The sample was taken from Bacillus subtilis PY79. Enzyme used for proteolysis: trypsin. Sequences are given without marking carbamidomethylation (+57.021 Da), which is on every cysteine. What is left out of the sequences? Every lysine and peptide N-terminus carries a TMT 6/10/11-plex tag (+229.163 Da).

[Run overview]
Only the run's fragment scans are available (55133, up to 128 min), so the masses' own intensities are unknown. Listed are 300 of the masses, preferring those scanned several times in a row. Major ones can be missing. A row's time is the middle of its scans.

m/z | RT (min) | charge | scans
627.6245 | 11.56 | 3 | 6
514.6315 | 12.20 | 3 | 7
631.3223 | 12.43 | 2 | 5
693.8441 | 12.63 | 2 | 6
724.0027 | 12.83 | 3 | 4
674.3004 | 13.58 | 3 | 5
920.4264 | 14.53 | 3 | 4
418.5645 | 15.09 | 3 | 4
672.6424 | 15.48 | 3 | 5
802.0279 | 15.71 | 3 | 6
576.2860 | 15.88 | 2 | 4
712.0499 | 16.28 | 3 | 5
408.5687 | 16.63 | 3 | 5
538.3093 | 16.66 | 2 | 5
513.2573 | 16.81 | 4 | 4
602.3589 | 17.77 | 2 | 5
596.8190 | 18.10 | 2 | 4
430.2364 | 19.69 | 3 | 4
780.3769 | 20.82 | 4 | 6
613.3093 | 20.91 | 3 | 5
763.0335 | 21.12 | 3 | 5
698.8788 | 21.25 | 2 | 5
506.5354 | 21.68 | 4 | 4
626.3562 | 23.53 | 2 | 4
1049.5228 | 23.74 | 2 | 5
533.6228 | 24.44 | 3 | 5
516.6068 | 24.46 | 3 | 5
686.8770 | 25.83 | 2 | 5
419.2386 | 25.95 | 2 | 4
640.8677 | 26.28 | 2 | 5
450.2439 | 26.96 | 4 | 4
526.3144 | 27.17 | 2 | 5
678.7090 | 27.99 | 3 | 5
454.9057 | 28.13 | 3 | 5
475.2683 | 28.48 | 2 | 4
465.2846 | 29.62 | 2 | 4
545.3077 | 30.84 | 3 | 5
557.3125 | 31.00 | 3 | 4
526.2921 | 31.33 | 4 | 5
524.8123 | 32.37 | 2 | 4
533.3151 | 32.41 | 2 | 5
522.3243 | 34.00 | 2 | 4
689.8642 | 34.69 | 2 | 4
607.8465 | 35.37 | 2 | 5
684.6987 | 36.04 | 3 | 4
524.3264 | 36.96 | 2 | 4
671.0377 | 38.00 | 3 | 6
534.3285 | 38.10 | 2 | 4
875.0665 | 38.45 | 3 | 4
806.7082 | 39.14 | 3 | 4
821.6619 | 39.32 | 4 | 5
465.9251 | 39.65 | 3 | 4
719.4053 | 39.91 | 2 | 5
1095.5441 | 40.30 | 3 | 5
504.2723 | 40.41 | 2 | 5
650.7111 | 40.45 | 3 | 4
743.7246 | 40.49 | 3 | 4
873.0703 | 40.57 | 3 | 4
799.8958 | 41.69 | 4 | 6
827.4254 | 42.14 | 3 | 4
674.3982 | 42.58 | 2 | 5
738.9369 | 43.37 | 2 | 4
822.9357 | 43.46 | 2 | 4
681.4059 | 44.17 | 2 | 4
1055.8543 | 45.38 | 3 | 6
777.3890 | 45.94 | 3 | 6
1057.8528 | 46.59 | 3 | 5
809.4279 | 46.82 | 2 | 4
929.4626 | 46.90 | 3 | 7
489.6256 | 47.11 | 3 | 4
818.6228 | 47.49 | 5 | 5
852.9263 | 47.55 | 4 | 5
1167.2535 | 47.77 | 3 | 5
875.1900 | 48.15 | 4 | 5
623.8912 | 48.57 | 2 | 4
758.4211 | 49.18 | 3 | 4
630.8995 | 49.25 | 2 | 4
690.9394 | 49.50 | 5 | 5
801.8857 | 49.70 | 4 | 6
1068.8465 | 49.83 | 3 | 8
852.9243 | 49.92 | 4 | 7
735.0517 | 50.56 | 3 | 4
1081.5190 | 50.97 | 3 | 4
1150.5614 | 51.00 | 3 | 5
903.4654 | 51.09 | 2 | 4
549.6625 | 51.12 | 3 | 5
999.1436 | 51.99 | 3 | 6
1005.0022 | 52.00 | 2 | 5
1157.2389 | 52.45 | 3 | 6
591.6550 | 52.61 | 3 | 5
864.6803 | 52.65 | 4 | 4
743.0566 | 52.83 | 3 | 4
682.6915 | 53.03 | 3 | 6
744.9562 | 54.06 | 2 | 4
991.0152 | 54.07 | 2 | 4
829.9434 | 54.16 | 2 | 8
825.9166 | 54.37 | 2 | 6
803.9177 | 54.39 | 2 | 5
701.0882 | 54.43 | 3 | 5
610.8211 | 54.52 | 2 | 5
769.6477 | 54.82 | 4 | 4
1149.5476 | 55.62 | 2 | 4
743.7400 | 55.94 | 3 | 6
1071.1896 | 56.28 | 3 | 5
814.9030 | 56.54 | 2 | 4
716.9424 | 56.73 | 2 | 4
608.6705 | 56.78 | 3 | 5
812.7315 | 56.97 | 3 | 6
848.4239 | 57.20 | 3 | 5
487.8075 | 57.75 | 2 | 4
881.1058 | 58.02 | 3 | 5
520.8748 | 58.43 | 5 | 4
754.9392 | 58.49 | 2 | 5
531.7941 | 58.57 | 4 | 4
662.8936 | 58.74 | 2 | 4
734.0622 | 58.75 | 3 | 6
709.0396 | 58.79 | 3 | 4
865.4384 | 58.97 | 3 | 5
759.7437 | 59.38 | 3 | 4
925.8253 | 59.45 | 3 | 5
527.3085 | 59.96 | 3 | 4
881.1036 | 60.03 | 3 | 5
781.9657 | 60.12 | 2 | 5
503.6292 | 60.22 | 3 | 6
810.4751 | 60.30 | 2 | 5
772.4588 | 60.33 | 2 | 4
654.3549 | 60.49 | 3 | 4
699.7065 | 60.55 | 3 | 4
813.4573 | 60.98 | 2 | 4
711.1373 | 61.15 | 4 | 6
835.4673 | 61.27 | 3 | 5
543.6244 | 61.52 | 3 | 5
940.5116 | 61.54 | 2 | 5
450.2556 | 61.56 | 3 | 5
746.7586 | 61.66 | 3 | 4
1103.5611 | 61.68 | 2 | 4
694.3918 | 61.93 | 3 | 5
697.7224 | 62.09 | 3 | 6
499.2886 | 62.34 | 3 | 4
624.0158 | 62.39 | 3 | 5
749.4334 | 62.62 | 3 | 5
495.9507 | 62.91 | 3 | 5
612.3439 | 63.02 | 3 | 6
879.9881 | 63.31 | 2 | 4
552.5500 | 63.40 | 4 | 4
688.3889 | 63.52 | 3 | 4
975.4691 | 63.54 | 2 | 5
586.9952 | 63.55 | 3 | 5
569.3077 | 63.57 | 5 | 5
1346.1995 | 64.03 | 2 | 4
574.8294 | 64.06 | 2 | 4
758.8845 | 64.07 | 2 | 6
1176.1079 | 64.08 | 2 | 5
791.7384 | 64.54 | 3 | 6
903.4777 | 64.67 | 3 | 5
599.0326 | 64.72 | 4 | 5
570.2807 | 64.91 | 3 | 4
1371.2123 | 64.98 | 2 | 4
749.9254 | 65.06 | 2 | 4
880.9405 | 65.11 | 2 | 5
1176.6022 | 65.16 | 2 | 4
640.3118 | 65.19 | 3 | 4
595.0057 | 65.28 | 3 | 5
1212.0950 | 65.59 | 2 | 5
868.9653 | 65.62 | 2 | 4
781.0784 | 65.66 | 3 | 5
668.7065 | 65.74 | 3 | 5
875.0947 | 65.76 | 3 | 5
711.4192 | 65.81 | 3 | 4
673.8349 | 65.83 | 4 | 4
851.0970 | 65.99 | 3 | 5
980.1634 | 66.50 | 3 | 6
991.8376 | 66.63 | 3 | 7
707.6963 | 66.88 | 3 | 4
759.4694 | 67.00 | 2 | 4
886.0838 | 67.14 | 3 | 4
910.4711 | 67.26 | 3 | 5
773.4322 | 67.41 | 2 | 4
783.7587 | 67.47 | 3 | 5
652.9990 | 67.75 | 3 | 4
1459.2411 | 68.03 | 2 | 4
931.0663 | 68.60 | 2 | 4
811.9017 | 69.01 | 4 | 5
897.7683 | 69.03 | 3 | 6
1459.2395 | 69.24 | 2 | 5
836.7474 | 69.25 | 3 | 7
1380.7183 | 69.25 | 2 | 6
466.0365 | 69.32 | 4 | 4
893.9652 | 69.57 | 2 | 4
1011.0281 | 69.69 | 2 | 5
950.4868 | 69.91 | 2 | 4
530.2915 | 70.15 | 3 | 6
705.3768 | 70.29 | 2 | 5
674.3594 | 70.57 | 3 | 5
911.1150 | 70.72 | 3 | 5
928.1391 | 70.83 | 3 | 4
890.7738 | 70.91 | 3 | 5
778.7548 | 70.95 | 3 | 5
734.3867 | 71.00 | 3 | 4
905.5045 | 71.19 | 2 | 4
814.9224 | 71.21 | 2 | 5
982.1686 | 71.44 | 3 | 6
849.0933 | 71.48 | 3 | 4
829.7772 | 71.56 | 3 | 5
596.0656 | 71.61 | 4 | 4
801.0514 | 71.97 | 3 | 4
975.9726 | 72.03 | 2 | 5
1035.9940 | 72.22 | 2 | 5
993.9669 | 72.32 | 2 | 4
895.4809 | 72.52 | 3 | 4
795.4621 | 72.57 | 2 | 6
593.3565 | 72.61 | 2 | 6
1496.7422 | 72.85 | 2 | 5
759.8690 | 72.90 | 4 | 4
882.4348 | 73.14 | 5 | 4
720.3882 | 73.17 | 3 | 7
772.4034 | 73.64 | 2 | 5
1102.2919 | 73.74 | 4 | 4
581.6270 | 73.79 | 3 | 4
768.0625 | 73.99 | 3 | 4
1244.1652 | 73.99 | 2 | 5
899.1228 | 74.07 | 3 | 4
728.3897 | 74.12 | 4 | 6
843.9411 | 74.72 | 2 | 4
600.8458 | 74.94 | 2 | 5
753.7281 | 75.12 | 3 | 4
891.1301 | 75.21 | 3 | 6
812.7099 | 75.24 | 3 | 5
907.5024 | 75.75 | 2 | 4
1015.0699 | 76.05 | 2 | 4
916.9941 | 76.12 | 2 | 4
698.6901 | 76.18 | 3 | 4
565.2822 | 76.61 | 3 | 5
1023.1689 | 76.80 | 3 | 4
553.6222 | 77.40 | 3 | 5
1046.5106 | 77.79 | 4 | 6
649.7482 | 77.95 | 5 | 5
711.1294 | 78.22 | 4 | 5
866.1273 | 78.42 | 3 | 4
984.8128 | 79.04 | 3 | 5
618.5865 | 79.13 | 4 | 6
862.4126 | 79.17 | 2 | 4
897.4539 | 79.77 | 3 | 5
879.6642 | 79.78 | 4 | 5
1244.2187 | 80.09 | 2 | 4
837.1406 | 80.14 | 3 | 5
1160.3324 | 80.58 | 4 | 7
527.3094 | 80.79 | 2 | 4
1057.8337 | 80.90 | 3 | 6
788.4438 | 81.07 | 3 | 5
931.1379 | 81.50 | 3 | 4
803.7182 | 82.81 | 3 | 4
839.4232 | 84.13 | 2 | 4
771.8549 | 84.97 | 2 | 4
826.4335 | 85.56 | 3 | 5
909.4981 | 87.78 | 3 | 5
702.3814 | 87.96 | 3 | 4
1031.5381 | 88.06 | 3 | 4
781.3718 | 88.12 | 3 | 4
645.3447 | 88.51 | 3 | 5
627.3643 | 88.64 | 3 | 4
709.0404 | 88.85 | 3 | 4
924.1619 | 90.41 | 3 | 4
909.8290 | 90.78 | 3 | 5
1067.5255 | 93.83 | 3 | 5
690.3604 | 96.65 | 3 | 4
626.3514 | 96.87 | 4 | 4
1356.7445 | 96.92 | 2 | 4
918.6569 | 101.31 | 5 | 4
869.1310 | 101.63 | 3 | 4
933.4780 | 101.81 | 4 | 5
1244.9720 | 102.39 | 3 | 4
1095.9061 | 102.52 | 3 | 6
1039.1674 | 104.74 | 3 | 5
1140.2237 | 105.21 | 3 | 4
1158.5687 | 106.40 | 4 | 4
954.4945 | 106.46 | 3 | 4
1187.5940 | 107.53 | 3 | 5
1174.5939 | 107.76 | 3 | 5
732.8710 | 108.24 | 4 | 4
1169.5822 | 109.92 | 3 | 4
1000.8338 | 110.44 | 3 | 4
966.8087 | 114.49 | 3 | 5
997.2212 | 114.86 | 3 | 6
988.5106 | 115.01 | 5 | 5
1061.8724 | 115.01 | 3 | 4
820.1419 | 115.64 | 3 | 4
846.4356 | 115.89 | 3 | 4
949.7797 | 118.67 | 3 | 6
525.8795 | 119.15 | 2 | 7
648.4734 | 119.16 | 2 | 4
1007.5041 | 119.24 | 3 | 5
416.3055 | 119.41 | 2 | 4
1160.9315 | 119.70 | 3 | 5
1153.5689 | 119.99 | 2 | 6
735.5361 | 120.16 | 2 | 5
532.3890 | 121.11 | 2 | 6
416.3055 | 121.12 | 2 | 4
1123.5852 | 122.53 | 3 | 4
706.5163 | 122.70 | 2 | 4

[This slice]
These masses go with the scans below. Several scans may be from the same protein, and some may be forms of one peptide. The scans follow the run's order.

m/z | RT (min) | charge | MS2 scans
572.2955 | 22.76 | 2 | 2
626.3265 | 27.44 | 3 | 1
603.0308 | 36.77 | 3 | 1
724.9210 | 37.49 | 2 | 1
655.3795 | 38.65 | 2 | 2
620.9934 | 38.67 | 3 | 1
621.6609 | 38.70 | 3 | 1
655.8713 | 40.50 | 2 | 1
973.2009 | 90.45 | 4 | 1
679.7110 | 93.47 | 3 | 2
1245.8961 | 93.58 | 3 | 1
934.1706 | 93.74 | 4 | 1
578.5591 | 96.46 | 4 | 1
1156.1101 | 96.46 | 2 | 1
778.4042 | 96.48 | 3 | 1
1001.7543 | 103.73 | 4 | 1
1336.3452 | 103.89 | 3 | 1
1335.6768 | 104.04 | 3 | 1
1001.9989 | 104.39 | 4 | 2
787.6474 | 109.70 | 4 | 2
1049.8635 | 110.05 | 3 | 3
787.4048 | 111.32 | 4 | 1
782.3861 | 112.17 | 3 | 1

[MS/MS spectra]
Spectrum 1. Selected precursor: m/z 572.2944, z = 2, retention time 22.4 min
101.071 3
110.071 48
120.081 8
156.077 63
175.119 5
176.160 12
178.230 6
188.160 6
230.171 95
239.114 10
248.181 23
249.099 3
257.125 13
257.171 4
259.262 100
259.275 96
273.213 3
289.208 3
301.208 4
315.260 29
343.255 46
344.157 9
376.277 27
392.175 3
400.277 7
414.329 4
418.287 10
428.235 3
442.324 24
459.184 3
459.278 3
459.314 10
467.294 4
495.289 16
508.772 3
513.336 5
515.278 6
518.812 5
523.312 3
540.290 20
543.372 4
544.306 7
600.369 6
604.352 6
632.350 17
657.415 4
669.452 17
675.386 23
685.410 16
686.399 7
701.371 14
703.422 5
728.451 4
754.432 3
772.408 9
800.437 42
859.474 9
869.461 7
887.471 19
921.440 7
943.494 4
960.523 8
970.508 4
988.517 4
Assigned peaks: {"y1": 156.077, "y2": 257.125, "y3": 344.157, "y4": 459.184, "b1": 343.255, "b2": 442.324, "b4": 685.410, "b5": 800.437, "b6": 887.471, "b7": 988.517, "y2-18": 239.114, "b6-18": 869.461, "b7-18": 970.508, "a1": 315.260, "a2": 414.329, "a3": 543.372, "a4": 657.415, "a6": 859.474, "a7": 960.523, "Imm-H": 110.071, "tag ion": 230.171}
Suggested sequence: LVENN(deam)STH
Certainty: secure, 99%

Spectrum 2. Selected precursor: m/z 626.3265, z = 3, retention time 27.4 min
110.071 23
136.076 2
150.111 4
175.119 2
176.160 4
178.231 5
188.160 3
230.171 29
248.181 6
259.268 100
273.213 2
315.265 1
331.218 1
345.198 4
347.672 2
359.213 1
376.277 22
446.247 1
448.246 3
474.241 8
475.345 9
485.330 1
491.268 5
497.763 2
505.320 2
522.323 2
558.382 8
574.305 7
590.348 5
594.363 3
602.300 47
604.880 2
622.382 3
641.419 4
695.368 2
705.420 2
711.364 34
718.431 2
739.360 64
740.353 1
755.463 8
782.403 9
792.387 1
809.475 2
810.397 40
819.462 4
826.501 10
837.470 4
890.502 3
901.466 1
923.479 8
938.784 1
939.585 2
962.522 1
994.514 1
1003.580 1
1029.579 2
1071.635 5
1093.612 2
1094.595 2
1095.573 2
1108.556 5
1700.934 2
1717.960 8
Assigned peaks: {"y1": 376.277, "y2": 475.345, "y3": 622.382, "b1": 345.198, "b2": 474.241, "b3": 602.300, "b4": 739.360, "b5": 810.397, "b6": 923.479, "b7": 994.514, "b7^2": 497.763, "b8": 1108.556, "y3-64": 558.382, "y4-64": 705.420, "y5-64": 819.462, "y6-64": 890.502, "y7-64": 1003.580, "b5-18": 792.387, "a2": 446.247, "a3": 574.305, "a4": 711.364, "a5": 782.403, "Imm-H": 110.071, "tag ion": 230.171}
Suggested sequence: DEQHAIANM(ox)M(ox)VK
Certainty: secure, 99%

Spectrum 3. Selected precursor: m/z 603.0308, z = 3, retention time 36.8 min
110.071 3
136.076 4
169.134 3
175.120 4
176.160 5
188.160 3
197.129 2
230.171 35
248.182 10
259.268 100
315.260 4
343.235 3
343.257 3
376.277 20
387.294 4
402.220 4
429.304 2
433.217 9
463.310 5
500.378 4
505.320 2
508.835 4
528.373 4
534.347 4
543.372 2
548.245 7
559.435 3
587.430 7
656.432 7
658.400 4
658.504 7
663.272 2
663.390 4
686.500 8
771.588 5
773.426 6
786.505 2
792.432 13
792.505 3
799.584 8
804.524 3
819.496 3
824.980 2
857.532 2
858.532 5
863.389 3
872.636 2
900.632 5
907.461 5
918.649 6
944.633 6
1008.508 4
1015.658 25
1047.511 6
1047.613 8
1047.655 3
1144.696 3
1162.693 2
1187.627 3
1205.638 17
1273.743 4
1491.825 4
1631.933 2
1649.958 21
Assigned peaks: {"y1": 376.277, "y2": 463.310, "y3": 534.347, "y4": 663.390, "y5": 792.432, "y6": 907.461, "y7": 1008.508, "b1": 587.430, "b2": 686.500, "b3": 799.584, "b4": 900.632, "b5": 1015.658, "b6": 1144.696, "b7": 1273.743, "a1": 559.435, "a2": 658.504, "a3": 771.588, "a4": 872.636, "tag ion": 230.171}
Suggested sequence: KVLTN(deam)EEASK
Certainty: secure, 99%

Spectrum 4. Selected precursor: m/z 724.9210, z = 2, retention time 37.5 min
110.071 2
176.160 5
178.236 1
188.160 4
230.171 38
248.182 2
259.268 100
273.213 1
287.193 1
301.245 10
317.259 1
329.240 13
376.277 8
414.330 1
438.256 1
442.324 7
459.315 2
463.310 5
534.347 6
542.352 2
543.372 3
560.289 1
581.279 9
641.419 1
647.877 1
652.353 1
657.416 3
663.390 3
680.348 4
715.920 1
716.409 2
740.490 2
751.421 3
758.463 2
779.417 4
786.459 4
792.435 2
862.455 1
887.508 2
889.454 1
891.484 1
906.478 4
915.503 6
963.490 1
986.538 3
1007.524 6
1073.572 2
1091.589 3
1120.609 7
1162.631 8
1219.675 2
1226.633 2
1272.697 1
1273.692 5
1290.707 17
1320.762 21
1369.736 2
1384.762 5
Compared with scan 3, the neutral mass is about 358.24 Da lighter. Shared peaks include that scan's y1, y2, y3, y4 and y5. Moved by the same mass: that scan's b5 to 657.416 (b4 here), b6 to 786.459 (b5 here), b7 to 915.503 (b6 here).
Assigned peaks: {"y1": 376.277, "y2": 463.310, "y3": 534.347, "y4": 663.390, "y5": 792.435, "y6": 906.478, "y7": 1007.524, "y8": 1120.609, "b1": 329.240, "b2": 442.324, "b3": 543.372, "b4": 657.416, "b5": 786.459, "b6": 915.503, "b7": 986.538, "b8": 1073.572, "y6-17": 889.454, "a1": 301.245, "a2": 414.330, "a5": 758.463, "a6": 887.508, "parent-18^2": 715.920, "parent-17^2": 716.409, "tag ion": 230.171}
Suggested sequence: VLTNEEASK
Certainty: secure, 99%

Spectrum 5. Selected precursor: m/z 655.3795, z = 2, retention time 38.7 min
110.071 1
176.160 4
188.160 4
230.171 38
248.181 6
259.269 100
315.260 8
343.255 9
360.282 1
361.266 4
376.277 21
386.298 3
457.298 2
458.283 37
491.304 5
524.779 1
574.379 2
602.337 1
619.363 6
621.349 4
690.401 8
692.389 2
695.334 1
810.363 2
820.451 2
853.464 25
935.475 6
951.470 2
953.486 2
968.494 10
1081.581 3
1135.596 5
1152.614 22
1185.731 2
Assigned peaks: {"y1": 376.277, "y2": 491.304, "y3": 619.363, "y4": 690.401, "y5": 853.464, "b1": 343.255, "b2": 457.298, "y3-17": 602.337, "a1": 315.260, "tag ion": 230.171}
Suggested sequence: LNYAQDK
Certainty: secure, 99%

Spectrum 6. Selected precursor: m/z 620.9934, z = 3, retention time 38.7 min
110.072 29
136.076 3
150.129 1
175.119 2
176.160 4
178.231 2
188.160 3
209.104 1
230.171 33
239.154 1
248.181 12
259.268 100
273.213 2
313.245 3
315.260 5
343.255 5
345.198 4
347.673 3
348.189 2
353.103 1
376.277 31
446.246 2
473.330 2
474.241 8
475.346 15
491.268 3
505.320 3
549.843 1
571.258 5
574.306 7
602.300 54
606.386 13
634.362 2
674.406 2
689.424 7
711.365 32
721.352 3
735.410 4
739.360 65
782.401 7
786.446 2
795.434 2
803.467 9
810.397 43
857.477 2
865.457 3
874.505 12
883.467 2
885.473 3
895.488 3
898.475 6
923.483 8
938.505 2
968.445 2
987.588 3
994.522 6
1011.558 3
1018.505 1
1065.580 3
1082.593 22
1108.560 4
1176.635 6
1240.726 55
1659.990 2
Against scan 2, this peptide measures about 16.00 Da lighter. Shared peaks include scan 2's b3, b4, b5, b6, b7, b8, y1 and y2. Shifted by that mass: that scan's y3 to 606.386.
Assigned peaks: {"y1": 376.277, "y2": 475.346, "y3": 606.386, "y6": 938.505, "b1": 345.198, "b2": 474.241, "b3": 602.300, "b4": 739.360, "b5": 810.397, "b6": 923.483, "b7": 994.522, "b8": 1108.560, "y4-64": 689.424, "y4-18": 735.410, "y5-64": 803.467, "y6-64": 874.505, "y7-64": 987.588, "b4-18": 721.352, "a2": 446.246, "a3": 574.306, "a4": 711.365, "a5": 782.401, "a6": 895.488, "HA internal": 209.104, "Imm-H": 110.072, "tag ion": 230.171}
Suggested sequence: DEQHAIANM(ox)MVK
Certainty: secure, 98%

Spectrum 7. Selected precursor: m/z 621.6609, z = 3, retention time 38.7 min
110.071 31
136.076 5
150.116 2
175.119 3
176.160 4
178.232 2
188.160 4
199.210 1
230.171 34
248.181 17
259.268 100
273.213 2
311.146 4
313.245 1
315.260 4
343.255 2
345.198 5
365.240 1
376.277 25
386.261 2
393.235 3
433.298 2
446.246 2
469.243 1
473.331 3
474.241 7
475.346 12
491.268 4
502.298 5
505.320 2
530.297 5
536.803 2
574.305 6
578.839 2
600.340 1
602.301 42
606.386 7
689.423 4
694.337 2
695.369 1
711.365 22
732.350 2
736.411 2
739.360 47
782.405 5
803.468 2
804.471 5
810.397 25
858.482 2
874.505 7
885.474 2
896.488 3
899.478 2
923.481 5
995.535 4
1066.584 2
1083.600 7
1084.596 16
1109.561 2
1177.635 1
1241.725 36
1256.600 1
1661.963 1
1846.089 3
Assigned peaks: {"y1": 376.277, "y2": 475.346, "y3": 606.386, "b1": 345.198, "b2": 474.241, "b3": 602.301, "b4": 739.360, "b5": 810.397, "b6": 923.481, "y4-64": 689.423, "a2": 446.246, "a3": 574.305, "a4": 711.365, "a5": 782.405, "Imm-H": 110.071, "tag ion": 230.171}
Suggested sequence: DEQHAIAN(deam)M(ox)MVK as its M+1 isotope
Certainty: uncertain, 55%
Also possible: DEQHAIANM(ox)MVK as its M+2 isotope, outside chance, 35%

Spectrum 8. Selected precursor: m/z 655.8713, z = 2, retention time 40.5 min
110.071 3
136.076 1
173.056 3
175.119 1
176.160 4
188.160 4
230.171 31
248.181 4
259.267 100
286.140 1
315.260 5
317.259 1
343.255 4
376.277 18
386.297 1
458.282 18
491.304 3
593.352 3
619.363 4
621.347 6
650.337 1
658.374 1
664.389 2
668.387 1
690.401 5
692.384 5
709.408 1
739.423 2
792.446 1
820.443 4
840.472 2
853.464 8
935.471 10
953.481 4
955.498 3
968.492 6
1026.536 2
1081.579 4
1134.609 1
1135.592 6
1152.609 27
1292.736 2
Against scan 5, this peptide measures about 0.98 Da heavier. Recurring here: scan 5's b1, y1, y2, y3, y4 and y5. Moved by the same mass: that scan's b2 to 458.282.
Assigned peaks: {"y1": 376.277, "y2": 491.304, "y3": 619.363, "y4": 690.401, "y5": 853.464, "y6": 968.492, "b1": 343.255, "b2": 458.282, "b3": 621.347, "b4": 692.384, "b5": 820.443, "b6": 935.471, "a1": 315.260, "a3": 593.352, "a4": 664.389, "a5": 792.446, "Imm-Y": 136.076, "tag ion": 230.171}
Suggested sequence: LN(deam)YAQDK
Certainty: secure, 99%

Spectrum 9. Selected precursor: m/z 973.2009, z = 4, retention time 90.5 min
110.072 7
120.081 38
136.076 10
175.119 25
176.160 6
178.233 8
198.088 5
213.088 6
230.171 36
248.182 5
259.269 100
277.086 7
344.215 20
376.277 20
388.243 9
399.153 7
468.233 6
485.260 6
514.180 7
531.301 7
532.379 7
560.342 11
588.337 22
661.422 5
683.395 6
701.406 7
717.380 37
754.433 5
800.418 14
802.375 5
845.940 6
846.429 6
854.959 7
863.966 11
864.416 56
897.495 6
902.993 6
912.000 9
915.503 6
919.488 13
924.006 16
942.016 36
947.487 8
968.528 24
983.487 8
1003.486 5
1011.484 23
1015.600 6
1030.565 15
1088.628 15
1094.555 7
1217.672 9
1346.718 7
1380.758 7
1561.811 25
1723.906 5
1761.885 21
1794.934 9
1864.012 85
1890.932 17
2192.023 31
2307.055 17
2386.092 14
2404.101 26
Assigned peaks: {"y1": 175.119, "y2": 532.379, "y3": 661.422, "y7": 1088.628, "y8": 1217.672, "y9": 1346.718, "y11": 1561.811, "y13": 1761.885, "y14": 1890.932, "y15^2": 1003.486, "y17": 2192.023, "b1": 344.215, "b3": 588.337, "b4": 717.380, "b5": 864.416, "b6": 1011.484, "y19-17": 2386.092, "b5-64": 800.418, "b6-64": 947.487, "b7-64": 1094.555, "a3": 560.342, "a6": 983.487, "Imm-F": 120.081, "tag ion": 230.171}
Suggested sequence: NPFEM(ox)FFGGSQPNGEDEAESQEEANIEEKR
Certainty: secure, 99%

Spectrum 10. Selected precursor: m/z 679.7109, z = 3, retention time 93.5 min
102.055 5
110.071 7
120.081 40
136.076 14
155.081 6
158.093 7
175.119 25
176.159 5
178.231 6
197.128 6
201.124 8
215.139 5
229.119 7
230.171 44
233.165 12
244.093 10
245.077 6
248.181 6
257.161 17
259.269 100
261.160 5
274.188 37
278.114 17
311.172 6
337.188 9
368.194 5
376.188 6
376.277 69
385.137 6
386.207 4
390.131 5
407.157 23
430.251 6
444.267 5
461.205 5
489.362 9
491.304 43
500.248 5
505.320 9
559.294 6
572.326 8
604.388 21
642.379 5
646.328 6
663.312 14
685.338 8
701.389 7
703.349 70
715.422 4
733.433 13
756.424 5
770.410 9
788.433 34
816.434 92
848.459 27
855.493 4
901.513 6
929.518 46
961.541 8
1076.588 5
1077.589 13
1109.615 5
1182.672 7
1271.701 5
Assigned peaks: {"y1": 376.277, "y2": 491.304, "y3": 604.388, "y4": 733.433, "y5": 848.459, "y6": 961.541, "b2": 430.251, "b3": 559.294, "b4": 646.328, "b5": 703.349, "b6": 816.434, "b7": 929.518, "b8": 1076.588, "y4-18": 715.422, "b5-18": 685.338, "a6": 788.433, "ID-28 internal": 201.124, "ID internal": 229.119, "IF-28 internal": 233.165, "DE internal": 245.077, "IF internal": 261.160, "FID internal": 376.188, "Imm-E": 102.055, "Imm-F": 120.081, "tag ion": 230.171}
Suggested sequence: AEESGIIFIDEIDK
Certainty: secure, 99%

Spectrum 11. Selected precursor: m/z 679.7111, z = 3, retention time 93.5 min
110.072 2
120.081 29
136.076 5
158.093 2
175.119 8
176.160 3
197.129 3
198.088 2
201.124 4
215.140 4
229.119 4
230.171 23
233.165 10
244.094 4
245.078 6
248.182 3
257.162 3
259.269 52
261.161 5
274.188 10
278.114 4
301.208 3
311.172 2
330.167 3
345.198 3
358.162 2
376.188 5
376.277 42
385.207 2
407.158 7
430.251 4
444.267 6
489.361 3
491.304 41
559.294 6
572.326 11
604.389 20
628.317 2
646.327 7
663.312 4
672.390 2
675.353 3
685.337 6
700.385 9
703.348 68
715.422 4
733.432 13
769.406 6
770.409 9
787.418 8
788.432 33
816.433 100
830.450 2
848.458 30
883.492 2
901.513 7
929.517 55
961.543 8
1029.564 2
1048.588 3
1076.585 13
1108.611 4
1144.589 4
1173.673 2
Same precursor as scan 10 and at about the same time. The peaks in common include that scan's b7, b8, y1, y2, y3, y4, y5 and y6.
Assigned peaks: {"y1": 376.277, "y2": 491.304, "y3": 604.389, "y4": 733.432, "y5": 848.458, "y6": 961.543, "y7": 1108.611, "b1": 301.208, "b2": 430.251, "b3": 559.294, "b4": 646.327, "b5": 703.348, "b6": 816.433, "b7": 929.517, "b8": 1076.585, "y4-18": 715.422, "y5-18": 830.450, "b4-18": 628.317, "b5-18": 685.337, "a5": 675.353, "a6": 788.432, "a8": 1048.588, "ID-28 internal": 201.124, "ID internal": 229.119, "IF-28 internal": 233.165, "DE internal": 245.078, "IF internal": 261.161, "IDE internal": 358.162, "FID internal": 376.188, "Imm-F": 120.081, "tag ion": 230.171}
Suggested sequence: AEESGIIFIDEIDK
Certainty: secure, 99%

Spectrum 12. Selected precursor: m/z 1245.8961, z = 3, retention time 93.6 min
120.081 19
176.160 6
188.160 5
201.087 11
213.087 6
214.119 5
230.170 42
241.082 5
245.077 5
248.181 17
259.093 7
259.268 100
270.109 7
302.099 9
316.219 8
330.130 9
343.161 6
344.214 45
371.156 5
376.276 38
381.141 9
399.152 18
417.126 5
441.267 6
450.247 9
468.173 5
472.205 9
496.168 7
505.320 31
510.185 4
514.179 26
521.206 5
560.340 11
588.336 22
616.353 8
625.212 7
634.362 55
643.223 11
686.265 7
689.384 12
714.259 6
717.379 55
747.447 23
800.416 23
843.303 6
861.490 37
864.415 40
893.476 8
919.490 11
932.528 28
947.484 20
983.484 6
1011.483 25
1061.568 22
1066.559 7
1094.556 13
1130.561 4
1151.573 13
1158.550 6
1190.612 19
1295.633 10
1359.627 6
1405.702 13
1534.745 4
Assigned peaks: {"y1": 376.276, "y2": 505.320, "y3": 634.362, "y4": 747.447, "y5": 861.490, "y6": 932.528, "y7": 1061.568, "y8": 1190.612, "y10": 1405.702, "y11": 1534.745, "b1": 344.214, "b2": 441.267, "b3": 588.336, "b4": 717.379, "b5": 864.415, "b6": 1011.483, "b7": 1158.550, "b10": 1359.627, "y3-18": 616.353, "b5-64": 800.416, "b6-64": 947.484, "b7-64": 1094.556, "b8-64": 1151.573, "b10-64": 1295.633, "a1": 316.219, "a3": 560.340, "a4": 689.384, "a6": 983.484, "a7": 1130.561, "EA internal": 201.087, "PN(deam) internal": 213.087, "EE-18 internal": 241.082, "ED internal": 245.077, "EE internal": 259.093, "PN(deam)G internal": 270.109, "N(deam)GE internal": 302.099, "EAE internal": 330.130, "PN(deam)GE internal": 399.152, "N(deam)GED internal": 417.126, "PN(deam)GED internal": 514.179, "PFEM(ox) internal": 521.206, "PN(deam)GEDE internal": 643.223, "Imm-F": 120.081, "tag ion": 230.170}
Suggested sequence: NPFEM(ox)FFGGSQPN(deam)GEDEAESQEEANIEEK as its M+1 isotope
Certainty: probable, 85%

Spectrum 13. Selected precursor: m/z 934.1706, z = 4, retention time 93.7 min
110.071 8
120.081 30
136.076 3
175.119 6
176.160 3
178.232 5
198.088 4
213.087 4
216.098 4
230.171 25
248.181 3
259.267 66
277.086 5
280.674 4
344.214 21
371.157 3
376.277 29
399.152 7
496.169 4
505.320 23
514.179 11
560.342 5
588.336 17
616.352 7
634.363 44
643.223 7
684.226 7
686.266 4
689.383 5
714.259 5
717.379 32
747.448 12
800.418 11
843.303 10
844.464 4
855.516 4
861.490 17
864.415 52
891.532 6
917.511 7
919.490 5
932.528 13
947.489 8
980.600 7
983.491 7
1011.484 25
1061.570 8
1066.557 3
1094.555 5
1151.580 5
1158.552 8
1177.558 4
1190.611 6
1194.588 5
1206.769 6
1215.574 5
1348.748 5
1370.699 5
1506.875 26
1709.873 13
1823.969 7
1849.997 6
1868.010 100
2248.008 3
Relative to scan 9, the neutral mass is about 156.12 Da lighter. Shared peaks include that scan's b1, b3, b4, b5 and b6. Moved by the same mass: that scan's y8 to 1061.570 (y7 here), y9 to 1190.611 (y8 here).
Assigned peaks: {"y1": 376.277, "y2": 505.320, "y3": 634.363, "y4": 747.448, "y5": 861.490, "y6": 932.528, "y7": 1061.570, "y8": 1190.611, "b1": 344.214, "b3": 588.336, "b4": 717.379, "b5": 864.415, "b6": 1011.484, "b7": 1158.552, "b8": 1215.574, "y3-18": 616.352, "y5-17": 844.464, "b5-64": 800.418, "b6-64": 947.489, "b7-64": 1094.555, "b8-64": 1151.580, "a3": 560.342, "a4": 689.383, "a6": 983.491, "SQ-18 internal": 198.088, "SQ internal": 216.098, "EM(ox) internal": 277.086, "Imm-F": 120.081, "tag ion": 230.171}
Suggested sequence: NPFEM(ox)FFGGSQPNGEDEAESQEEANIEEK
Certainty: probable, 90%

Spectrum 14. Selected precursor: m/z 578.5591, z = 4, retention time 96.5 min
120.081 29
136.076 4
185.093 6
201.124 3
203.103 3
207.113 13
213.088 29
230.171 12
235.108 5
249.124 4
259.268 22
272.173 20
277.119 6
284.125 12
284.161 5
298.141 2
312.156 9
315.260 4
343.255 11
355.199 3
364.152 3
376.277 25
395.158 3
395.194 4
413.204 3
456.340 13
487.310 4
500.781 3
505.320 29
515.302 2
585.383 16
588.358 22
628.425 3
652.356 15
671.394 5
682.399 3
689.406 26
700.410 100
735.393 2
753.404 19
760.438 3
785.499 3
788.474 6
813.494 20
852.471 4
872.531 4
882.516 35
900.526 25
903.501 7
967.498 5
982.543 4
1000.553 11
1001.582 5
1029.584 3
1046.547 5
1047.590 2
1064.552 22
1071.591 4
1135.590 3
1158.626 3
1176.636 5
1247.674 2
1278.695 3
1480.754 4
Assigned peaks: {"y1": 376.277, "y2": 505.320, "y3": 652.356, "y4": 753.404, "y5": 852.471, "y6": 967.498, "y7": 1064.552, "y8": 1135.590, "b1": 343.255, "b2": 456.340, "b3": 585.383, "b4": 700.410, "b5": 813.494, "b6": 900.526, "b7": 1047.590, "b8": 1176.636, "b9": 1247.674, "y2-18": 487.310, "y3-64": 588.358, "y4-64": 689.406, "y4-18": 735.393, "y5-64": 788.474, "y6-64": 903.501, "y7-64": 1000.553, "y7-18": 1046.547, "y8-64": 1071.591, "b4-18": 682.399, "b6-18": 882.516, "b7-18": 1029.584, "b8-18": 1158.626, "a1": 315.260, "a5": 785.499, "a6": 872.531, "PD-28 internal": 185.093, "LS internal": 201.124, "SF-28 internal": 207.113, "PD internal": 213.088, "SF internal": 235.108, "FE-28 internal": 249.124, "FE internal": 277.119, "APD internal": 284.125, "EAP internal": 298.141, "PDV internal": 312.156, "SFE internal": 364.152, "PDVT internal": 413.204, "Imm-F": 120.081, "tag ion": 230.171}
Suggested sequence: LLEDLSFEAPDVTM(ox)EK
Certainty: secure, 99%

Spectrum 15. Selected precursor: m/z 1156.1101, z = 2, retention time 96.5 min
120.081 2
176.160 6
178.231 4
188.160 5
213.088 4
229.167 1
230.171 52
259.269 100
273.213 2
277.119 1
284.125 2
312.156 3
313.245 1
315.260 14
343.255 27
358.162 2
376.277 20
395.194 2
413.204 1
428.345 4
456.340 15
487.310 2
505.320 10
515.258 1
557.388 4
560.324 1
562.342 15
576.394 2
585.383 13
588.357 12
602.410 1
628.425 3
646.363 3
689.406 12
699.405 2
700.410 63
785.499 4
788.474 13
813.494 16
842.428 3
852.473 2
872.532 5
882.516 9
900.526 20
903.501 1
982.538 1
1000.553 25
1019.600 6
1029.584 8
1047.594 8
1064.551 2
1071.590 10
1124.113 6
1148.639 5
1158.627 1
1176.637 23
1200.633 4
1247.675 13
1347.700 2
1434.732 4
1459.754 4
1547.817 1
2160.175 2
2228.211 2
The same neutral mass as scan 14, in a different charge state and at about the same time. Recurring here: scan 14's b6, b7, b8, b9, y1, y2, y5 and y7.
Assigned peaks: {"y1": 376.277, "y2": 505.320, "y5": 852.473, "y7": 1064.551, "b1": 343.255, "b2": 456.340, "b3": 585.383, "b4": 700.410, "b5": 813.494, "b6": 900.526, "b7": 1047.594, "b8": 1176.637, "b9": 1247.675, "b11": 1459.754, "y2-18": 487.310, "y3-64": 588.357, "y4-64": 689.406, "y5-64": 788.474, "y6-64": 903.501, "y7-64": 1000.553, "y8-64": 1071.590, "y9-64": 1200.633, "y10-64": 1347.700, "y11-64": 1434.732, "y12-64": 1547.817, "b6-18": 882.516, "b7-18": 1029.584, "b8-18": 1158.627, "a1": 315.260, "a2": 428.345, "a3": 557.388, "a5": 785.499, "a6": 872.532, "a7": 1019.600, "a8": 1148.639, "parent-64^2": 1124.113, "PD internal": 213.088, "FE internal": 277.119, "APD internal": 284.125, "PDV internal": 312.156, "LED internal": 358.162, "PDVT internal": 413.204, "Imm-F": 120.081, "tag ion": 230.171}
Suggested sequence: LLEDLSFEAPDVTM(ox)EK
Certainty: secure, 99%

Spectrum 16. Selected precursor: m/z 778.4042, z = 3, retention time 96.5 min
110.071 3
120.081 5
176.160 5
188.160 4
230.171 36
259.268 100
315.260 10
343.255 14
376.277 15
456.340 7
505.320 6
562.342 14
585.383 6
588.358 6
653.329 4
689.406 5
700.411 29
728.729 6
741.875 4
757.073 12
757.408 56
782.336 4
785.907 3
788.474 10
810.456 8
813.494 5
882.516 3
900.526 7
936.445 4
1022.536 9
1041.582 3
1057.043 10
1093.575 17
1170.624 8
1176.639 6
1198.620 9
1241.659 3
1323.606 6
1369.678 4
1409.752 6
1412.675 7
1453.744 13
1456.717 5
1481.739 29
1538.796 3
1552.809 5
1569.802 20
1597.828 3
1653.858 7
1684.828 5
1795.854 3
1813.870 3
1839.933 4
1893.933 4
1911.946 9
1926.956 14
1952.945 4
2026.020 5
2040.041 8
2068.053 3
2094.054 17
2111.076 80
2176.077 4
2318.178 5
Compared with scan 14, this peptide measures about 21.98 Da heavier. The peaks in common include that scan's b2, b3, b4, b5, b6, b8, y1 and y2.
Assigned peaks: {"y1": 376.277, "y2": 505.320, "b1": 343.255, "b2": 456.340, "b3": 585.383, "b4": 700.411, "b5": 813.494, "b6": 900.526, "b8": 1176.639, "b11": 1481.739, "y3-64": 588.358, "y4-64": 689.406, "y5-64": 788.474, "y7-64": 1022.536, "y8-64": 1093.575, "y10-64": 1369.678, "y11-64": 1456.717, "y12-64": 1569.802, "y13-64": 1684.828, "y14-64": 1813.870, "y15-64": 1926.956, "b6-18": 882.516, "b15-64": 1893.933, "a1": 315.260, "a11": 1453.744, "parent-64^3": 757.073, "Imm-F": 120.081, "tag ion": 230.171}
Suggested sequence: LLEDLSFEAPDVTM(ox)EK plus a sodium ion in place of a proton (+21.982 Da), site not determined
Certainty: probable, 90%

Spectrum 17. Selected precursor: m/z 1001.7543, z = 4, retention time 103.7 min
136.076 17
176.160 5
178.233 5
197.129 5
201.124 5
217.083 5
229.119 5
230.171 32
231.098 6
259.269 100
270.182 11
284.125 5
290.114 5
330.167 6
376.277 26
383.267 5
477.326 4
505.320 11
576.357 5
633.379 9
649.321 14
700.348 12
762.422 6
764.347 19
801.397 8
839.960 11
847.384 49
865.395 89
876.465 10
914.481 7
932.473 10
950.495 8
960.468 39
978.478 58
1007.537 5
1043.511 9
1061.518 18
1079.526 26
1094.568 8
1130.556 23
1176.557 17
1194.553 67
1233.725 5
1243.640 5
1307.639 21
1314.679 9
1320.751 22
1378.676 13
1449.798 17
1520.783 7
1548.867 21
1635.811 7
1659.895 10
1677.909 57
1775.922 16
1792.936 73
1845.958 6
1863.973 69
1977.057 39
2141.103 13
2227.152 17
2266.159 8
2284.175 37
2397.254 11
Assigned peaks: {"y1": 376.277, "y2": 505.320, "y3": 633.379, "y4": 762.422, "y5": 876.465, "y6": 1233.725, "y7": 1320.751, "y8": 1449.798, "y9": 1548.867, "y10": 1677.909, "b4": 649.321, "b5": 764.347, "b6": 865.395, "b7": 978.478, "b8": 1079.526, "b9": 1194.553, "b10": 1307.639, "b11": 1378.676, "y10-18": 1659.895, "y12-17": 1845.958, "y16-17": 2266.159, "b5-64": 700.348, "b6-64": 801.397, "b6-18": 847.384, "b7-64": 914.481, "b7-18": 960.468, "b8-18": 1061.518, "b9-64": 1130.556, "b10-64": 1243.640, "b11-64": 1314.679, "DL-28 internal": 201.124, "DT internal": 217.083, "DL internal": 229.119, "TE internal": 231.098, "DTI internal": 330.167, "Imm-Y": 136.076, "tag ion": 230.171}
Suggested sequence: GM(ox)SQDTITDLATEIGSYLANEVESKNEQEK
Certainty: probable, 90%

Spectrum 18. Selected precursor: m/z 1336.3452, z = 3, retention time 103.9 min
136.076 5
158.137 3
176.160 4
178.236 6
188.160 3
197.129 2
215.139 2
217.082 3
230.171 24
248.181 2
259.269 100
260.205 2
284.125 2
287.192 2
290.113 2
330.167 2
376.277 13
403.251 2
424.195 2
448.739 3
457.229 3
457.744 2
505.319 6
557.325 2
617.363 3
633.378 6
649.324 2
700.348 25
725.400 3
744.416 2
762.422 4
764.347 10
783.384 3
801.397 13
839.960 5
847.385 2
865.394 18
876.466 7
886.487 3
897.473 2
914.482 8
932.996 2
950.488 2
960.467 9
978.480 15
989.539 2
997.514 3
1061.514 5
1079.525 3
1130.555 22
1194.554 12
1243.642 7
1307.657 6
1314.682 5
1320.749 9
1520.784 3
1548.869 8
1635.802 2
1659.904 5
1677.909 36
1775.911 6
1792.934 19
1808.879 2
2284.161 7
Assigned peaks: {"y1": 376.277, "y2": 505.319, "y3": 633.378, "y4": 762.422, "y5": 876.466, "y6^2": 617.363, "y7": 1320.749, "y8^2": 725.400, "y9": 1548.869, "y10": 1677.909, "y11": 1792.934, "y16": 2284.161, "b1": 287.192, "b4": 649.324, "b5": 764.347, "b6": 865.394, "b7": 978.480, "b8": 1079.525, "b9": 1194.554, "y4-18": 744.416, "y10-18": 1659.904, "y11-17": 1775.911, "b5-64": 700.348, "b6-64": 801.397, "b6-18": 847.385, "b7-64": 914.482, "b7-18": 960.467, "b8-18": 1061.514, "b9-64": 1130.555, "b10-64": 1243.642, "b11-64": 1314.682, "a7": 950.488, "TI-18 internal": 197.129, "TI internal": 215.139, "DT internal": 217.082, "DTI internal": 330.167, "Imm-Y": 136.076, "tag ion": 230.171}
Suggested sequence: GM(ox)SQDTITDLATEIGSYLAN(deam)EVESKNEQEK as its M+2 isotope
Certainty: probable, 90%

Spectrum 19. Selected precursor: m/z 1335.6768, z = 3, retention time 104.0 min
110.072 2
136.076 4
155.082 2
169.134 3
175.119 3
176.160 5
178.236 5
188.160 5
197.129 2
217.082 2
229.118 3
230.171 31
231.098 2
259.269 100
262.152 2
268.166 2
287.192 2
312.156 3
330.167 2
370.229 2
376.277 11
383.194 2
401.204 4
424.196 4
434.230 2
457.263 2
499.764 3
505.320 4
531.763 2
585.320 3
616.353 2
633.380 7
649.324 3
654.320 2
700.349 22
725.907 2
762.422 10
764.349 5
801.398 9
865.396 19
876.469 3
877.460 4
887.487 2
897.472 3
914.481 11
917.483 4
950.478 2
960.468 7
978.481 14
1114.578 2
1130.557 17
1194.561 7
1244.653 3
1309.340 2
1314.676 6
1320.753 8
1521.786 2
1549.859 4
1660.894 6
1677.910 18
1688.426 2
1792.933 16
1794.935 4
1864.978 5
Compared with scan 17, this peptide measures about 1.02 Da heavier. Recurring here: scan 17's b9, y1, y2, y3, y4, y5, y7 and y10.
Assigned peaks: {"y1": 376.277, "y2": 505.320, "y3": 633.380, "y4": 762.422, "y5": 876.469, "y7": 1320.753, "y10": 1677.910, "y11": 1792.933, "b1": 287.192, "b2": 434.230, "b4": 649.324, "b5": 764.349, "b6": 865.396, "b7": 978.481, "b9": 1194.561, "y3-17": 616.353, "y10-17": 1660.894, "b2-64": 370.229, "b3-64": 457.263, "b4-64": 585.320, "b5-64": 700.349, "b6-64": 801.398, "b7-64": 914.481, "b7-18": 960.468, "b9-64": 1130.557, "b11-64": 1314.676, "DTI-18 internal": 312.156, "DTI internal": 330.167, "TDLA internal": 401.204, "Imm-Y": 136.076, "tag ion": 230.171}
Suggested sequence: GM(ox)SQDTITDLATEIGSYLAN(deam)EVESKNEQEK
Certainty: favoured, 80%
Also possible: GM(ox)SQDTITDLATEIGSYLANEVESKN(deam)EQEK, outside chance, 5%

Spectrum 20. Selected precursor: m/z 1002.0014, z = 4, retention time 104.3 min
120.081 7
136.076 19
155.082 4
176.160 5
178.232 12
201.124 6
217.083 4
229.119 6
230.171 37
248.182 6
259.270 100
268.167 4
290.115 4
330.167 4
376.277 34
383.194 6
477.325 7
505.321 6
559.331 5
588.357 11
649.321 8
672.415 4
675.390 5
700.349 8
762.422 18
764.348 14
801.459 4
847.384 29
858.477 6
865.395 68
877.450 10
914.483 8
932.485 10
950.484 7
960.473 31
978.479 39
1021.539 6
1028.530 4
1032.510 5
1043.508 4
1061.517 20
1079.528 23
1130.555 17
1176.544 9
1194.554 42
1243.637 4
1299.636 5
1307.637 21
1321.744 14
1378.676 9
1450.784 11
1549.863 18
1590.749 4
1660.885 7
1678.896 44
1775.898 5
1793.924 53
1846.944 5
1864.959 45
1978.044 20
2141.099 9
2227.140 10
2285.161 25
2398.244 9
Compared with scan 17, this peptide measures about 0.99 Da heavier. Recurring here: that scan's b7, b8, b9, b10, b11, y1, y2 and y4. Moved by the same mass: that scan's y5 to 877.450, y7 to 1321.744, y8 to 1450.784, y9 to 1549.863, y10 to 1678.896.
Assigned peaks: {"y1": 376.277, "y2": 505.321, "y4": 762.422, "y5": 877.450, "y7": 1321.744, "y8": 1450.784, "y9": 1549.863, "y10": 1678.896, "y12^2": 932.485, "y15": 2227.140, "b4": 649.321, "b5": 764.348, "b6": 865.395, "b7": 978.479, "b8": 1079.528, "b9": 1194.554, "b10": 1307.637, "b11": 1378.676, "y10-18": 1660.885, "y11-17": 1775.898, "y12-17": 1846.944, "b5-64": 700.349, "b6-18": 847.384, "b7-64": 914.483, "b7-18": 960.473, "b8-18": 1061.517, "b9-64": 1130.555, "b9-18": 1176.544, "b10-64": 1243.637, "b13-18": 1590.749, "a7": 950.484, "DL-28 internal": 201.124, "DT internal": 217.083, "DL internal": 229.119, "DTI internal": 330.167, "Imm-Y": 136.076, "tag ion": 230.171}
Suggested sequence: GM(ox)SQDTITDLATEIGSYLANEVESKN(deam)EQEK
Certainty: secure, 98%

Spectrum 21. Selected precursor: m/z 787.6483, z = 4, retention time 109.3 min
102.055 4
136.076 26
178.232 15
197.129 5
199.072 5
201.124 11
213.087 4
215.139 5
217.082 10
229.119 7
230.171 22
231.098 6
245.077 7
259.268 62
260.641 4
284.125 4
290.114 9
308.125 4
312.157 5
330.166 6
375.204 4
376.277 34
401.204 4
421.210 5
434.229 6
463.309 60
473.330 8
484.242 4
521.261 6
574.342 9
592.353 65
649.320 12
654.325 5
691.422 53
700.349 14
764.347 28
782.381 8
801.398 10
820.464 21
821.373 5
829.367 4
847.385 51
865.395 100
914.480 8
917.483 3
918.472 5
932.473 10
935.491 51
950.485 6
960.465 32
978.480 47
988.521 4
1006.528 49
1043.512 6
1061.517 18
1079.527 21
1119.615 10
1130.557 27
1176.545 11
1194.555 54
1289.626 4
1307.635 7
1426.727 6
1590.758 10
Relative to scan 20, the neutral mass is about 857.41 Da lighter. Shared peaks include scan 20's b4, b5, b6, b7, b8, b9, b10 and y1. Moved by the same mass: that scan's b11 to 521.261 (b3 here).
Assigned peaks: {"y1": 376.277, "y2": 463.309, "y3": 592.353, "y4": 691.422, "y5": 820.464, "y6": 935.491, "y7": 1006.528, "y8": 1119.615, "y11": 1426.727, "b2": 434.229, "b3": 521.261, "b4": 649.320, "b5": 764.347, "b6": 865.395, "b7": 978.480, "b8": 1079.527, "b9": 1194.555, "b10": 1307.635, "y3-18": 574.342, "y6-18": 917.483, "y6-17": 918.472, "y7-18": 988.521, "b5-64": 700.349, "b6-64": 801.398, "b6-18": 847.385, "b7-64": 914.480, "b7-18": 960.465, "b8-18": 1061.517, "b9-64": 1130.557, "b9-18": 1176.545, "b10-18": 1289.626, "b13-18": 1590.758, "a7": 950.485, "TI-18 internal": 197.129, "DT-18 internal": 199.072, "DL-28 internal": 201.124, "TE-18 internal": 213.087, "TI internal": 215.139, "DT internal": 217.082, "DL internal": 229.119, "TE internal": 231.098, "N(deam)E internal": 245.077, "GSY-18 internal": 290.114, "GSY internal": 308.125, "DTI-18 internal": 312.157, "DTI internal": 330.166, "TDLA internal": 401.204, "IGSY internal": 421.210, "Imm-E": 102.055, "Imm-Y": 136.076, "tag ion": 230.171}
Suggested sequence: GM(ox)SQDTITDLATEIGSYLAN(deam)EVESK
Certainty: secure, 99%

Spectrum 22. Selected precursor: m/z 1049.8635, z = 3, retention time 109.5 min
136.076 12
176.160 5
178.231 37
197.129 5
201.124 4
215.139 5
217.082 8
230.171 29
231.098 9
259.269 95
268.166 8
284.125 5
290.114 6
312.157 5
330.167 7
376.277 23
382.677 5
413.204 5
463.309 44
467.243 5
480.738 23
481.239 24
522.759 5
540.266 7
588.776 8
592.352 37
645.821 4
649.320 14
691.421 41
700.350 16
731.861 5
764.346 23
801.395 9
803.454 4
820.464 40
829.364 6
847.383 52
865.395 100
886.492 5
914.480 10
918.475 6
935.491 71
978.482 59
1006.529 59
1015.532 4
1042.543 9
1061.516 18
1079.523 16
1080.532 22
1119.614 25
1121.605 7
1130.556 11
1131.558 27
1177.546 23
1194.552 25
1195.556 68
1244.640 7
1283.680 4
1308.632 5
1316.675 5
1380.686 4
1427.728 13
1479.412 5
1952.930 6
Same neutral mass as scan 21, in a different charge state and at about the same time. The peaks in common include that scan's y1, y2, y3, y4, y5, y6, y7 and y8.
Assigned peaks: {"y1": 376.277, "y2": 463.309, "y3": 592.352, "y4": 691.421, "y5": 820.464, "y6": 935.491, "y7": 1006.529, "y8": 1119.614, "b4": 649.320, "b5": 764.346, "b6": 865.395, "b7": 978.482, "b8": 1079.523, "b9": 1194.552, "b5-64": 700.350, "b6-64": 801.395, "b6-18": 847.383, "b7-64": 914.480, "b8-64": 1015.532, "b8-18": 1061.516, "b9-64": 1130.556, "TI-18 internal": 197.129, "TI internal": 215.139, "DT internal": 217.082, "TE internal": 231.098, "DTI-18 internal": 312.157, "DTI internal": 330.167, "Imm-Y": 136.076, "tag ion": 230.171}
Suggested sequence: GM(ox)SQDTITDLATEIGSYLAN(deam)EVESK
Certainty: secure, 99%

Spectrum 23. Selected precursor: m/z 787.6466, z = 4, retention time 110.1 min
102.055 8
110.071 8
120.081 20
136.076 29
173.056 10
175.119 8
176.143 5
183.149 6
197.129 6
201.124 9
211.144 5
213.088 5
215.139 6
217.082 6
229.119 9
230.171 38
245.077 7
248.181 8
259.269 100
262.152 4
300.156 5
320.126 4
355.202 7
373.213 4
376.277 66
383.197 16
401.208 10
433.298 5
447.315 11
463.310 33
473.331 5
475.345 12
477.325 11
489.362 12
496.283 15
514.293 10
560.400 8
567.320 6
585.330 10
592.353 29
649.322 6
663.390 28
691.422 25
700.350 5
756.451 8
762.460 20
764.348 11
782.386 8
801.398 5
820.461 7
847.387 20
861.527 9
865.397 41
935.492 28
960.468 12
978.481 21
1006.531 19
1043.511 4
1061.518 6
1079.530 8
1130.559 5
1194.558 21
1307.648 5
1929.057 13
The same precursor as scan 21. Recurring here: scan 21's b10, y1, y2, y3, y4, y5, y6 and y7.
Assigned peaks: {"y1": 376.277, "y2": 463.310, "y3": 592.353, "y4": 691.422, "y5": 820.461, "y6": 935.492, "y7": 1006.531, "b4": 649.322, "b5": 764.348, "b6": 865.397, "b7": 978.481, "b8": 1079.530, "b9": 1194.558, "b10": 1307.648, "b5-64": 700.350, "b6-64": 801.398, "b6-18": 847.387, "b7-18": 960.468, "b8-18": 1061.518, "b9-64": 1130.559, "TI-18 internal": 197.129, "DL-28 internal": 201.124, "TI internal": 215.139, "DT internal": 217.082, "DL internal": 229.119, "N(deam)E internal": 245.077, "DLA internal": 300.156, "TDLA internal": 401.208, "Imm-E": 102.055, "Imm-Y": 136.076, "tag ion": 230.171}
Suggested sequence: GM(ox)SQDTITDLATEIGSYLAN(deam)EVESK
Certainty: secure, 99%

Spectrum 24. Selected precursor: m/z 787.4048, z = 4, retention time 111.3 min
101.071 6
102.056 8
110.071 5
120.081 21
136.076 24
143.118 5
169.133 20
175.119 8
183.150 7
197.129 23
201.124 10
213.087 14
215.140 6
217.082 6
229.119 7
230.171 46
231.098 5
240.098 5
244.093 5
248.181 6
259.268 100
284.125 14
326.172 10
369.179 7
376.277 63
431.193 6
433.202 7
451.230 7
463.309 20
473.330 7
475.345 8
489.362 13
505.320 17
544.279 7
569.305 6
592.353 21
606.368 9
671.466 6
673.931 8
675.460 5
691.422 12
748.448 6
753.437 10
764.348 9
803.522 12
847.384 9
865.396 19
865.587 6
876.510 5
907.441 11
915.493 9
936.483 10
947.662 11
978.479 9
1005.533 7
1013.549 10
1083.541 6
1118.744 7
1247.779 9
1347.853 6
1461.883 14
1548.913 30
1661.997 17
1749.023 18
Against scan 23, this peptide measures about 0.97 Da lighter. Shared peaks include that scan's b5, b6, b7, y1, y2, y3 and y4.
Assigned peaks: {"y1": 376.277, "y2": 463.309, "y3": 592.353, "y4": 691.422, "b5": 764.348, "b6": 865.396, "b7": 978.479, "b6-18": 847.384, "Imm-Q": 101.071, "Imm-E": 102.056, "Imm-Y": 136.076, "tag ion": 230.171}
Suggested sequence: GM(ox)SQDTITDLATEIGSYLANEVESK
Certainty: probable, 90%

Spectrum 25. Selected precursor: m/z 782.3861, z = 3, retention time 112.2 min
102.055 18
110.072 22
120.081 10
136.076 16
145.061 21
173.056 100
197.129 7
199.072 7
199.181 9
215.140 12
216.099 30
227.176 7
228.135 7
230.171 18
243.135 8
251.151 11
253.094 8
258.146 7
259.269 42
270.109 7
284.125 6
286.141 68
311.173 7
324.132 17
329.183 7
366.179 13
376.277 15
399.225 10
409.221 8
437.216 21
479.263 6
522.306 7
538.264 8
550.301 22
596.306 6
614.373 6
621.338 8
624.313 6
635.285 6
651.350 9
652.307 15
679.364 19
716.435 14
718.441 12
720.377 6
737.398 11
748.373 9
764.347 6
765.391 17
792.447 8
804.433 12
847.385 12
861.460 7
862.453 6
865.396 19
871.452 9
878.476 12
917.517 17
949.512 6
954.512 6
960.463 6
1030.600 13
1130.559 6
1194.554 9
Compared with scan 17, this peptide measures about 1658.85 Da lighter. Recurring here: that scan's b5, b6 and b9.
Assigned peaks: {"y7": 737.398, "b5": 764.347, "b6": 865.396, "b9": 1194.554, "b6-18": 847.385, "b7-18": 960.463, "b9-64": 1130.559, "Imm-E": 102.055, "Imm-Y": 136.076, "tag ion": 230.171}
Suggested sequence: GM(ox)SQDTITDLATEIGSYLAN
Certainty: uncertain, 60%

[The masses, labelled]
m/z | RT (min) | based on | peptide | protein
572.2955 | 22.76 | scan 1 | LVENN(deam)STH | ymfJ
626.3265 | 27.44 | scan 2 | DEQHAIANM(ox)M(ox)VK | ymfJ
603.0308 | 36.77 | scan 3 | KVLTN(deam)EEASK | clpY
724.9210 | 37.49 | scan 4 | VLTNEEASK | clpY
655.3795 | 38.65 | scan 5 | LNYAQDK | ymfJ
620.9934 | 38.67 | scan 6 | DEQHAIANM(ox)MVK | ymfJ
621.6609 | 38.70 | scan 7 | DEQHAIAN(deam)M(ox)MVK as its M+1 isotope (uncertain) | ymfJ
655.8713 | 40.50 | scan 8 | LN(deam)YAQDK | ymfJ
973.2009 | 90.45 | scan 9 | NPFEM(ox)FFGGSQPNGEDEAESQEEANIEEKR | clpY
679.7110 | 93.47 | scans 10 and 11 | AEESGIIFIDEIDK | clpY
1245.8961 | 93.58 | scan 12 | NPFEM(ox)FFGGSQPN(deam)GEDEAESQEEANIEEK as its M+1 isotope | clpY
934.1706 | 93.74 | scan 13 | NPFEM(ox)FFGGSQPNGEDEAESQEEANIEEK | clpY
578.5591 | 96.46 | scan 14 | LLEDLSFEAPDVTM(ox)EK | clpY
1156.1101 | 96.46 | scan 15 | LLEDLSFEAPDVTM(ox)EK | clpY
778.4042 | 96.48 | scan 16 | LLEDLSFEAPDVTM(ox)EK, carrying a sodium ion in place of a proton (+21.982 Da) at an undetermined site | clpY
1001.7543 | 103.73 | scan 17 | GM(ox)SQDTITDLATEIGSYLANEVESKNEQEK | ymfJ
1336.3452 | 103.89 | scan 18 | GM(ox)SQDTITDLATEIGSYLAN(deam)EVESKNEQEK as its M+2 isotope | ymfJ
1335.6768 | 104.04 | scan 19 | GM(ox)SQDTITDLATEIGSYLAN(deam)EVESKNEQEK (uncertain) | ymfJ
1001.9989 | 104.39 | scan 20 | GM(ox)SQDTITDLATEIGSYLANEVESKN(deam)EQEK | ymfJ
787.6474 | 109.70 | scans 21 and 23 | GM(ox)SQDTITDLATEIGSYLAN(deam)EVESK | ymfJ
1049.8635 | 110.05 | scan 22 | GM(ox)SQDTITDLATEIGSYLAN(deam)EVESK | ymfJ
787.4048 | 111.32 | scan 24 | GM(ox)SQDTITDLATEIGSYLANEVESK | ymfJ
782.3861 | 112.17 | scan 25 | GM(ox)SQDTITDLATEIGSYLAN (uncertain) | ymfJ, if the peptide is right

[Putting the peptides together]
- Scans 1, 2, 5, 6, 7, 8, 17, 18, 19, 20, 21, 22, 23 and 24: 5 peptides of Uncharacterized protein YmfJ (ymfJ, O31768). These scans cover residues 18-54 and 66-85 of its 85 residues. Scan 25 may belong here too.
- Scans 3, 4, 9, 10, 11, 12, 13, 14, 15 and 16: 6 peptides of ATP-dependent protease ATPase subunit ClpY (clpY, P39778). These scans cover residues 149-178, 246-255, 270-283 and 426-441 of its 467 residues.